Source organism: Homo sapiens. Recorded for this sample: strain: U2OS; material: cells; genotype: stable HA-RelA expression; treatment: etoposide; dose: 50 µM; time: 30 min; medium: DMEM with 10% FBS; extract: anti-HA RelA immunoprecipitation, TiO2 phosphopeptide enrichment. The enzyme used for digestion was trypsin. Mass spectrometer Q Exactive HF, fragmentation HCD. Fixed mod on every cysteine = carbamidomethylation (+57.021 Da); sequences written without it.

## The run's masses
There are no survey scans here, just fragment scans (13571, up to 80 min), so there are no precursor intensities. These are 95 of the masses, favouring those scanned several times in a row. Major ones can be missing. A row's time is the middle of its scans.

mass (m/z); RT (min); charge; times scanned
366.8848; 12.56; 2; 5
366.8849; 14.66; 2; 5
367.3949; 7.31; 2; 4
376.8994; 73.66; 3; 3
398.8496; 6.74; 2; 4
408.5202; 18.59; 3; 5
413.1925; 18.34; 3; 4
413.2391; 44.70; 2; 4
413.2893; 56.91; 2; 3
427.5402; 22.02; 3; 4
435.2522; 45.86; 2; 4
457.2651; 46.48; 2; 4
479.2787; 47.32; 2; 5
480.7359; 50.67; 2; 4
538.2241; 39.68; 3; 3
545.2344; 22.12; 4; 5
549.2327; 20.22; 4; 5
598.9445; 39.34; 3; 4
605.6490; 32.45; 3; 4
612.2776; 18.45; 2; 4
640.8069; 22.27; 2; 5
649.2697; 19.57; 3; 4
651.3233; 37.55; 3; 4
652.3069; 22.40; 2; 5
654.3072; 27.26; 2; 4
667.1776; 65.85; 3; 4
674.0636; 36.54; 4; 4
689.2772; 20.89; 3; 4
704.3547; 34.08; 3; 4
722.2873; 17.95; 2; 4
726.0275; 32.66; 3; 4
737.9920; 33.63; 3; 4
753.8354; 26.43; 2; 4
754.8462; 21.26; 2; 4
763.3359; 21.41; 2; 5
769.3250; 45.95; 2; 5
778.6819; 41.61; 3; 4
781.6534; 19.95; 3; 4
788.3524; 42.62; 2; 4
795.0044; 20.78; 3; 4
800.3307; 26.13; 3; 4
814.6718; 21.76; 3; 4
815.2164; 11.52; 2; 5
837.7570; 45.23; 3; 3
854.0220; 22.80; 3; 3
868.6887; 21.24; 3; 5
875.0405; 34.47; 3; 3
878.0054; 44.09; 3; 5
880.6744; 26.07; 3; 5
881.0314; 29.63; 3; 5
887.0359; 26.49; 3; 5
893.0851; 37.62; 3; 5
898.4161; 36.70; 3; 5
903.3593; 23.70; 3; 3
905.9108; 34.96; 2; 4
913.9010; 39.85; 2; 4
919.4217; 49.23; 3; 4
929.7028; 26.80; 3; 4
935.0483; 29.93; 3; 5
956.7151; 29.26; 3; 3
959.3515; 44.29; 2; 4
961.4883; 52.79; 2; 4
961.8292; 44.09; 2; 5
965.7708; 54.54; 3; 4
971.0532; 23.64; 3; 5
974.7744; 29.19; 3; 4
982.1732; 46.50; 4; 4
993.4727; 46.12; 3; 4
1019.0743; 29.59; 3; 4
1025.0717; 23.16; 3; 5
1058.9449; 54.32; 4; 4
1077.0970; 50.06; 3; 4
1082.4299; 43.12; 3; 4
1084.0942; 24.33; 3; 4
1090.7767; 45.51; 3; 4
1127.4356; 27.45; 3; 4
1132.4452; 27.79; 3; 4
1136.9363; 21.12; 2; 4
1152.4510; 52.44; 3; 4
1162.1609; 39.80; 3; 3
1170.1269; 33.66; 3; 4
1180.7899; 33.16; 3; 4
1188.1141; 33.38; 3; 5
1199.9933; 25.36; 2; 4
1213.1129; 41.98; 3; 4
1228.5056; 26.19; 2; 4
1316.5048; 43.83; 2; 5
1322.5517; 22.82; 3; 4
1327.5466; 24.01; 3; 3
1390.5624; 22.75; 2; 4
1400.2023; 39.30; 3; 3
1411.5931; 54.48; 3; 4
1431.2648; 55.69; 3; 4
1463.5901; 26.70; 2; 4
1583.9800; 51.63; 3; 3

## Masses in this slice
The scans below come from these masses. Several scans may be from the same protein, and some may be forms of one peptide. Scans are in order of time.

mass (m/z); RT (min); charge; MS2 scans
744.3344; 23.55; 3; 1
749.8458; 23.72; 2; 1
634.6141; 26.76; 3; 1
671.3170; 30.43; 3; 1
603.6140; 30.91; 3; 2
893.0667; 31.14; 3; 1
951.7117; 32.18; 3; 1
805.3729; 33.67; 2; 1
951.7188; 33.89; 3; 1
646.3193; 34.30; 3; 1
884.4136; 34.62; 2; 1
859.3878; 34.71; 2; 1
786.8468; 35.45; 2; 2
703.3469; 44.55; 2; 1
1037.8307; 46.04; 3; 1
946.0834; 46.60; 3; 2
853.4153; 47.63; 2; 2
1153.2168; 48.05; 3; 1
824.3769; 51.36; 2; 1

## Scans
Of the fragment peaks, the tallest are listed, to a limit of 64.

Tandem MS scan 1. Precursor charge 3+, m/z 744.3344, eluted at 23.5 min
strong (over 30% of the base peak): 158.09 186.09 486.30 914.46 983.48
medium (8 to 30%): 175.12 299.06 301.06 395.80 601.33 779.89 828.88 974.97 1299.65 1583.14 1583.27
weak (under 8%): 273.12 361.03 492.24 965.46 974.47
Candidate peptides: {"NASSSQASTSTKS(ph)PSEDPLTR": "90%"}
Explained peaks:
y1 +R	175.12
y4 +PLT	486.30
y5 +D	601.33
y8 +PSE	914.46
y15²⁺	828.88
b2 +NA	186.09
b3 +S	273.12
y9-H3PO4	983.48
y9-H3PO4²⁺	492.24
y12-H3PO4	1299.65
y15-H3PO4²⁺	779.89
y19-H3PO4²⁺	974.47
a2	158.09
y19-H3PO4²⁺ 13C	974.97

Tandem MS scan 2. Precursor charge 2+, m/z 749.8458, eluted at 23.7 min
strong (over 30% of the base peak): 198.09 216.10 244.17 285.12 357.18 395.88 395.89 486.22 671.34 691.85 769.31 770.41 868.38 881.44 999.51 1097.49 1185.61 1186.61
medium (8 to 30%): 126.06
Candidate peptides: {"QSSVTQVTEQS(ph)PK": "90%"}
Explained peaks:
y2 +PK	244.17
y6	769.31
y7 +V	868.38
y9 +TQ	1097.49
b2 +QS	216.10
y6-H3PO4	671.34
y7-H3PO4	770.41
y9-H3PO4	999.51
y11-H3PO4	1185.61
b2-H2O	198.09
b3-H2O	285.12
b5-NH3	486.22
y11-H3PO4 13C	1186.61

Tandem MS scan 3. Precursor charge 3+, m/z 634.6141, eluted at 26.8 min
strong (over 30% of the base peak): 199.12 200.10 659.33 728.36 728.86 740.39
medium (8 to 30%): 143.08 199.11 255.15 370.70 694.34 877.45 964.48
Candidate peptides: {"AAGMSS(ph)PGAQSHPEELPR": "80%", "AAGMS(ph)SPGAQSHPEELPR": "10%"}
Positional isomers that this scan does not fully resolve.
Explained peaks (top candidate):
y6	740.39
y6²⁺	370.70
y7 +H	877.45
y8 +S	964.48
y12²⁺	659.33
b2 +AA	143.08
b3 +G	200.10
y2-NH3	255.15

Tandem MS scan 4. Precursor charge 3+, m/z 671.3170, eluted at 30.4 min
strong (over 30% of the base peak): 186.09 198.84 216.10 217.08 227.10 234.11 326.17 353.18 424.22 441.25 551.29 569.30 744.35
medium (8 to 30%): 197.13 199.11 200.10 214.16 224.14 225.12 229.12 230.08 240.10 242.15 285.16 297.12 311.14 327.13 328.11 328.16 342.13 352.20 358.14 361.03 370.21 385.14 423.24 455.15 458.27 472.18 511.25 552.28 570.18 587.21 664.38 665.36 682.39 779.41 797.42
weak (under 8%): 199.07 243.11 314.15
Candidate peptides: {"QLQAQIDNQNDPEVGQQS": "90%"}
Explained peaks:
y2 +QS	234.11
y7	744.35
b2 +QL	242.15
b3 +Q	370.21
b4 +A	441.25
b5 +Q	569.30
b6 +I	682.39
b7 +D	797.42
y2-H2O	216.10
y2-NH3	217.08
b2-H2O	224.14
b2-NH3	225.12
b3-H2O	352.20
b3-NH3	353.18
b4-H2O	423.24
b4-NH3	424.22
b5-H2O	551.29
b5-NH3	552.28
b6-H2O	664.38
b6-NH3	665.36
b7-H2O	779.41
a2	214.16
int(GQ)	186.09
int(PE-CO)	199.11
int(QA)	200.10
int(PE)	227.10
int(ID)	229.12
int(DN)	230.08
int(NQ)	243.11
int(VGQ)	285.16
int(GQQ)	314.15
int(PEV)	326.17
int(NDP)	327.13
int(QAQ)	328.16
int(DPE)	342.13
int(DNQ)	358.14
int(DNQN)	472.18
int(PEVGQ)	511.25

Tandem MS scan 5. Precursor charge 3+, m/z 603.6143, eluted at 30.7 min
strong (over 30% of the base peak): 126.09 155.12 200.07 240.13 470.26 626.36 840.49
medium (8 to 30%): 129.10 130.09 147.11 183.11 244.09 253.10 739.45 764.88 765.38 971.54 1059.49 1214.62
Candidate peptides: {"S(ph)LGEQDQMTLRPPEK": "99%"}
Explained peaks:
y1 +K	147.11
y4 +PPE	470.26
y5 +R	626.36
y6 +L	739.45
y7 +T	840.49
y8 +M	971.54
y10 +DQ	1214.62
y13²⁺ +GEQ	764.88
y1-H2O	129.10
y1-NH3	130.09
b2-H3PO4	183.11
b3-H3PO4	240.13
a2	253.10
int(QD)	244.09
y13²⁺ 13C	765.38

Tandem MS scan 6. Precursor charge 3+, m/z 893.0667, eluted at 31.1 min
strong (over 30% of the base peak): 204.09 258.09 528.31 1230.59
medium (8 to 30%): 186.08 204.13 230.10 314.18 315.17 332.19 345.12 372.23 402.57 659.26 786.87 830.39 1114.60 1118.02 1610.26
Candidate peptides: {"DAPCSASSELSGPSTPLHTSS(ph)PVQGK": "30%", "DAPCSASSELSGPSTPLHTS(ph)SPVQGK": "15%", "DAPCSASSELSGPSTPLHT(ph)SSPVQGK": "10%"}
Positional isomers that this scan does not fully resolve.
Explained peaks (top candidate):
y2 +GK	204.13
y3 +Q	332.19
y5 +PV	528.31
y11	1230.59
y15²⁺	786.87
y16²⁺ +S	830.39
y3-H2O	314.18
y3-NH3	315.17
int(PCS)	345.12

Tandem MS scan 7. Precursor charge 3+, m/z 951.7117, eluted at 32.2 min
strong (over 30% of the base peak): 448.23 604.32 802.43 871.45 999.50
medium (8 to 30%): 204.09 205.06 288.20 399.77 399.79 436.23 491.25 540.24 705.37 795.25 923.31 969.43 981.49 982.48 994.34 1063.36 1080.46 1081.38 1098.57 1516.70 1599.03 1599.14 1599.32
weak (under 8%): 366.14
Candidate peptides: {"M(ox)GSDGESDQASGTSSDEVQS(ph)PTGVCLR": "99%"}
Explained peaks:
y2 +LR	288.20
y3 +C	448.23
y5 +GV	604.32
y6 +T	705.37
y7 +P	802.43
y8 +S(ph)	969.43
b2 +M(ox)G	205.06
b8	795.25
b9 +Q	923.31
b10 +A	994.34
b11 +S	1081.38
y8-H3PO4	871.45
y8-H3PO4²⁺	436.23
y9-H3PO4	999.50
y9-NH3	1080.46
y9-H2O²⁺	540.24
y10-H3PO4	1098.57
y14-H3PO4	1516.70
b11-H2O	1063.36

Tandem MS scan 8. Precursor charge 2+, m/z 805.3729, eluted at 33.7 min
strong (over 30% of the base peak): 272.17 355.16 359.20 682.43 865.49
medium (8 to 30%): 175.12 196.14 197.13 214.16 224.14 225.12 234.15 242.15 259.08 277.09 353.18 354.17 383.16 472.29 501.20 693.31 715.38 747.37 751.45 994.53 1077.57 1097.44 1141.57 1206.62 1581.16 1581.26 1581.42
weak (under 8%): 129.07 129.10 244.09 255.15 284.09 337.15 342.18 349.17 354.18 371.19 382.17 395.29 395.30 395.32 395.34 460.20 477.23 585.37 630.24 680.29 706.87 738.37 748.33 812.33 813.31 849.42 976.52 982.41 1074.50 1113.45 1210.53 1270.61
Candidate peptides: {"QLEM(ox)ENS(ph)PLLSPR": "99%"}
Explained peaks:
y1 +R	175.12
y2 +P	272.17
y3 +S	359.20
y4 +L	472.29
y5 +L	585.37
y6 +P	682.43
y7 +S(ph)	849.42
b2 +QL	242.15
b3 +E	371.19
y2-NH3	255.15
y3-NH3	342.18
y7-H3PO4	751.45
y8-H3PO4	865.49
y9-H3PO4	994.53
y9-H2O	1074.50
y10-H3PO4	1141.57
y11-H3PO4	1270.61
b2-H2O	224.14
b2-NH3	225.12
b3-H2O	353.18
b3-NH3	354.17
b4-NH3	501.20
b5-NH3	630.24
a2	214.16
int(EN)	244.09
int(EM(ox)-H2O)	259.08
int(EM(ox))	277.09

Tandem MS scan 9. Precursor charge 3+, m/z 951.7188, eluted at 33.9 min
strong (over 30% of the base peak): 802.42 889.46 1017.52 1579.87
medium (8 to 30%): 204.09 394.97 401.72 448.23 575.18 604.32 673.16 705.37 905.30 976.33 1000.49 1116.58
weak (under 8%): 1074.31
The same precursor as scan 7, but 2 min later. A modification may sit on another residue here, which would move the fragments between the two sites. Recurring here: that scan's y3, y5, y6 and y7.
Candidate peptides: {"M(ox)GS(ph)DGESDQASGTSSDEVQSPTGVCLR": "80%", "M(ox)GSDGES(ph)DQASGTSSDEVQSPTGVCLR": "5%"}
Positional isomers that this scan does not fully resolve.
Explained peaks (top candidate):
y3 +CLR	448.23
y5 +GV	604.32
y6 +T	705.37
y7 +P	802.42
y7²⁺	401.72
y8 +S	889.46
y9 +Q	1017.52
y10 +V	1116.58
b6	673.16
b10	1074.31
y9-NH3	1000.49
b6-H3PO4	575.18
b9-H3PO4	905.30
b10-H3PO4	976.33

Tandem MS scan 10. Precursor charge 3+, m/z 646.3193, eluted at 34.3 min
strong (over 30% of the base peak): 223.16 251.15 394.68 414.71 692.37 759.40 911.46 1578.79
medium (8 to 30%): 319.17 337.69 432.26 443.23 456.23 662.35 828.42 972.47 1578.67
Candidate peptides: {"HIISATSLSTS(ph)PTELGSR": "85%"}
Explained peaks:
y3 +GSR	319.17
y4 +L	432.26
y6 +TE	662.35
y7 +P	759.40
b2 +HI	251.15
y8-H3PO4	828.42
y8-H3PO4²⁺	414.71
b7-H2O	692.37
a2	223.16

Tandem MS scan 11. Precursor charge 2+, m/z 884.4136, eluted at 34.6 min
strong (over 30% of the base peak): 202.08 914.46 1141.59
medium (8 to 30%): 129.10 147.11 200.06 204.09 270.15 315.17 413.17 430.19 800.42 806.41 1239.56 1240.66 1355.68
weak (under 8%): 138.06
Candidate peptides: {"SNIDVNINS(ph)QEEVVK": "99%"}
Explained peaks:
y1 +K	147.11
y10	1239.56
b2 +SN	202.08
b3 +I	315.17
b4 +D	430.19
y1-H2O	129.10
y7-H3PO4	800.42
y8-H3PO4	914.46
y10-H3PO4	1141.59
y11-H3PO4	1240.66
y12-H3PO4	1355.68
b4-NH3	413.17

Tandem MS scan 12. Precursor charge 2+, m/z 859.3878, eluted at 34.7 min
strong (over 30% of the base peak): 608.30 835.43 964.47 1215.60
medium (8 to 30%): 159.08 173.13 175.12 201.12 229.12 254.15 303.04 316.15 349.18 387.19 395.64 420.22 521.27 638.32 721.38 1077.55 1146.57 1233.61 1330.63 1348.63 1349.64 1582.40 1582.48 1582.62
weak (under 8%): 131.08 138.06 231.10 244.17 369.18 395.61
Candidate peptides: {"ASIDSS(ph)LENLSTASSR": "90%", "ASIDS(ph)SLENLSTASSR": "5%"}
Positional isomers that this scan does not fully resolve.
Explained peaks (top candidate):
y1 +R	175.12
y3 +SS	349.18
y4 +A	420.22
y5 +T	521.27
y6 +S	608.30
y7 +L	721.38
y8 +N	835.43
y9 +E	964.47
y10 +L	1077.55
b2 +AS	159.08
b4 +ID	387.19
y11-H3PO4	1146.57
y12-H3PO4	1233.61
y13-H3PO4	1348.63
b3-H2O	254.15
b4-H2O	369.18
a2	131.08
a3	244.17
int(SI-CO)	173.13
int(SI)	201.12
int(ID)	229.12
int(SID)	316.15
y13-H3PO4 13C	1349.64

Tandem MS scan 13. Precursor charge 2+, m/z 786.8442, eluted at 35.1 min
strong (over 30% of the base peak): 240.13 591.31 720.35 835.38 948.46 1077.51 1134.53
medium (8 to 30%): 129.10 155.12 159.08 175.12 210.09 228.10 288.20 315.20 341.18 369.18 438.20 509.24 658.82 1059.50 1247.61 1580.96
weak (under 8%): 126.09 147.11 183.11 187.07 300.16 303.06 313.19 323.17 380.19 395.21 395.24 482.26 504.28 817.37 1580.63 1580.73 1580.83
Candidate peptides: {"ASS(ph)LGEIDESSELR": "95%"}
Explained peaks:
y1 +R	175.12
y2 +L	288.20
y4 +SE	504.28
y5 +S	591.31
y6 +E	720.35
y7 +D	835.38
y8 +I	948.46
y9 +E	1077.51
y10 +G	1134.53
y11 +L	1247.61
b2 +AS	159.08
y7-H2O	817.37
y9-H2O	1059.50
y12-H3PO4²⁺	658.82
b3-H3PO4	228.10
b4-H3PO4	341.18
int(GE)	187.07
int(LGE)	300.16

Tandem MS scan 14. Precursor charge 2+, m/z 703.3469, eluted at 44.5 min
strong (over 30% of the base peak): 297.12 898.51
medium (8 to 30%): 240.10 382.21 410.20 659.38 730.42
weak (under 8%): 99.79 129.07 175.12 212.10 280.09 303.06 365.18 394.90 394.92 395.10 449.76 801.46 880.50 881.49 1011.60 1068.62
Candidate peptides: {"(ac)-S(ph)QGLPAAGSVLQR": "99%"}
Explained peaks:
y1 +R	175.12
y6	659.38
y7 +A	730.42
y8 +A	801.46
y9 +P	898.51
y9²⁺	449.76
y10 +L	1011.60
y11 +G	1068.62
b3 +(ac)-S(ph)QG	395.10
y9-H2O	880.50
y9-NH3	881.49
b2-H3PO4	240.10
b3-H3PO4	297.12
b4-H3PO4	410.20
int(AG)	129.07

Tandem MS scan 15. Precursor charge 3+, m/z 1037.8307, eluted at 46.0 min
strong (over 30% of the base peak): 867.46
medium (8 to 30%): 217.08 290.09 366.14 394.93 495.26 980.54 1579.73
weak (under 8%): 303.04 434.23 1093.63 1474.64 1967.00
Candidate peptides: {"SELPDS(ph)PEPVTEINEDSVLIPPTAQPEK": "45%", "SELPDSPEPVTEINEDS(ph)VLIPPTAQPEK": "5%"}
Positional isomers that this scan does not fully resolve.
Explained peaks (top candidate):
y8	867.46
y8²⁺	434.23
y9 +I	980.54
y10 +L	1093.63
b2 +SE	217.08
b13	1474.64
int(PPTAQ)	495.26

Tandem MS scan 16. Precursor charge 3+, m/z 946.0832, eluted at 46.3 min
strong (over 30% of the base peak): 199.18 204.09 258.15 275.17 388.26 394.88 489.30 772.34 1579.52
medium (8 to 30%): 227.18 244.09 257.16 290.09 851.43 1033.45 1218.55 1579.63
Candidate peptides: {"LLEDGEDFNLGDALDS(ph)SNSM(ox)QTIQK": "55%", "LLEDGEDFNLGDALDSS(ph)NSM(ox)QTIQK": "35%"}
Positional isomers that this scan does not fully resolve.
Explained peaks (top candidate):
y2 +QK	275.17
y3 +I	388.26
y4 +T	489.30
y7 +SM(ox)Q	851.43
b2 +LL	227.18
b7	772.34
b9 +FN	1033.45
y2-H2O	257.16
y2-NH3	258.15
a2	199.18
int(GDA)	244.09

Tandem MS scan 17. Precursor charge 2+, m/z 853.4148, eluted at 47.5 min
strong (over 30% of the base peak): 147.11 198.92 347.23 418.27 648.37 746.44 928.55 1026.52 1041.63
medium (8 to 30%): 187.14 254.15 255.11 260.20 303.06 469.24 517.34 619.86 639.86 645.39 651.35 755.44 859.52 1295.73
Candidate peptides: {"LT(ph)GSQLS(ph)ITQVASIK": "75%", "LTGS(ph)QLS(ph)ITQVASIK": "25%"}
Positional isomers that this scan does not fully resolve.
Explained peaks (top candidate):
y1 +K	147.11
y2 +I	260.20
y3 +S	347.23
y4 +A	418.27
y5 +V	517.34
y6 +Q	645.39
y7 +T	746.44
y8 +I	859.52
y9 +S(ph)	1026.52
y9-H3PO4	928.55
y10-H3PO4	1041.63
b3-H3PO4	254.15
b5-H3PO4	469.24

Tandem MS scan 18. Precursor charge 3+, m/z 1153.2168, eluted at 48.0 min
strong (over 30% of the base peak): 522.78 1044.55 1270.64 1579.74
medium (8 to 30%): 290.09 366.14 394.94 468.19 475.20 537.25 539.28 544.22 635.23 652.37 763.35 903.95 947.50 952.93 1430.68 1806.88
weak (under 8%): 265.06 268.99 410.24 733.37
Candidate peptides: {"GAPLAQELCSESIPVPS(ph)PLCPEPPGYTGPVTR with an M+1 precursor": "50%", "GAPLAQ(deam)ELCSESIPVPS(ph)PLCPEPPGYTGPVTR": "10%"}
The 1 Da shift has two readings: isotope or deamidation.
Explained peaks (top candidate):
y9	947.50
y10 +P	1044.55
y10²⁺	522.78
y12 +PE	1270.64
y13 +C	1430.68
y17²⁺	952.93
b5	410.24
y17-H3PO4	1806.88
y17-H3PO4²⁺	903.95
int(PS(ph))	265.06
int(PS(ph)PL)	475.20
int(PLAQE)	539.28
int(PS(ph)PLC)	635.23
int(PLAQEL)	652.37

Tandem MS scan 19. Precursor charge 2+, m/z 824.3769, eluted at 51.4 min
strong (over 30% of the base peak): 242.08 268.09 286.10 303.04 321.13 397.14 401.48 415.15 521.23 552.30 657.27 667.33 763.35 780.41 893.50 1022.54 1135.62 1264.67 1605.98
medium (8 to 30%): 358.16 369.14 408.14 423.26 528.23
Candidate peptides: {"S(ph)TDELEIIDEYIK": "70%", "ST(ph)DELEIIDEYIK": "25%"}
Positional isomers that this scan does not fully resolve.
Explained peaks (top candidate):
y3 +YIK	423.26
y4 +E	552.30
y5 +D	667.33
y6 +I	780.41
y7 +I	893.50
y8 +E	1022.54
y9 +L	1135.62
y10 +E	1264.67
b3-H3PO4	286.10
b4-H3PO4	415.15
b5-H3PO4	528.23
b6-H3PO4	657.27
int(DEL)	358.16
int(DEY)	408.14
int(IDEY)	521.23

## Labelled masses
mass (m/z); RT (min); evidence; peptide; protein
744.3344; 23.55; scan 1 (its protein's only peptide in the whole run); NASSSQASTSTKS(ph)PSEDPLTR; MAGEB2 (rests on one peptide)
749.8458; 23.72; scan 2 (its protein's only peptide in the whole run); QSSVTQVTEQS(ph)PK; ZNF638 (rests on one peptide)
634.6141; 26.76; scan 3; AAGMSS(ph)PGAQSHPEELPR (site uncertain); MYO9B
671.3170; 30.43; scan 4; QLQAQIDNQNDPEVGQQS; GPRASP2
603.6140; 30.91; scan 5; S(ph)LGEQDQMTLRPPEK; NES
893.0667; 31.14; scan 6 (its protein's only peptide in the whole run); DAPCSASSELSGPSTPLHTSS(ph)PVQGK (only a guess); TNS2, if the peptide is right (rests on one peptide)
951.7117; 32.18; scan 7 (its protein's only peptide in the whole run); M(ox)GSDGESDQASGTSSDEVQS(ph)PTGVCLR; CDK17 (or a close relative) (rests on one peptide)
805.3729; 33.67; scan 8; QLEM(ox)ENS(ph)PLLSPR; EPB41L5
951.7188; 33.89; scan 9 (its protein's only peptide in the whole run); M(ox)GS(ph)DGESDQASGTSSDEVQSPTGVCLR (site uncertain); CDK17 (or a close relative) (rests on one peptide)
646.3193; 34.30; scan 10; HIISATSLSTS(ph)PTELGSR; PRRC2B
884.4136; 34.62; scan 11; SNIDVNINS(ph)QEEVVK; EPB41L5
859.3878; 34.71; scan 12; ASIDSS(ph)LENLSTASSR (site uncertain); RASAL2
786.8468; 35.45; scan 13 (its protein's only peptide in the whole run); ASS(ph)LGEIDESSELR; PKN2 (rests on one peptide)
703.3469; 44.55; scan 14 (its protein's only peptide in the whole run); (ac)-S(ph)QGLPAAGSVLQR; BATF3 (rests on one peptide)
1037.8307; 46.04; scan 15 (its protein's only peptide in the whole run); SELPDS(ph)PEPVTEINEDSVLIPPTAQPEK (only a guess); PALB2, if the peptide is right (rests on one peptide)
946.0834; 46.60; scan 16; LLEDGEDFNLGDALDS(ph)SNSM(ox)QTIQK (site uncertain); KRT18 (or a close relative)
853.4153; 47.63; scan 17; LT(ph)GSQLS(ph)ITQVASIK (site uncertain); RASAL2
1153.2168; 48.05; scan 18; GAPLAQELCSESIPVPS(ph)PLCPEPPGYTGPVTR with an M+1 precursor (uncertain); KIF18B, if the peptide is right
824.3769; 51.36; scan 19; S(ph)TDELEIIDEYIK (site uncertain); RELB

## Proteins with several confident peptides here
- Scans 8 and 11: 2 peptides of Band 4.1-like protein 5 (EPB41L5, Q9HCM4). These scans cover residues 511-538 of its 733 residues.
- Scans 12 and 17: 2 peptides of Ras GTPase-activating protein nGAP (RASAL2, Q9UJF2). These scans cover residues 733-747 and 798-813 of its 1139 residues.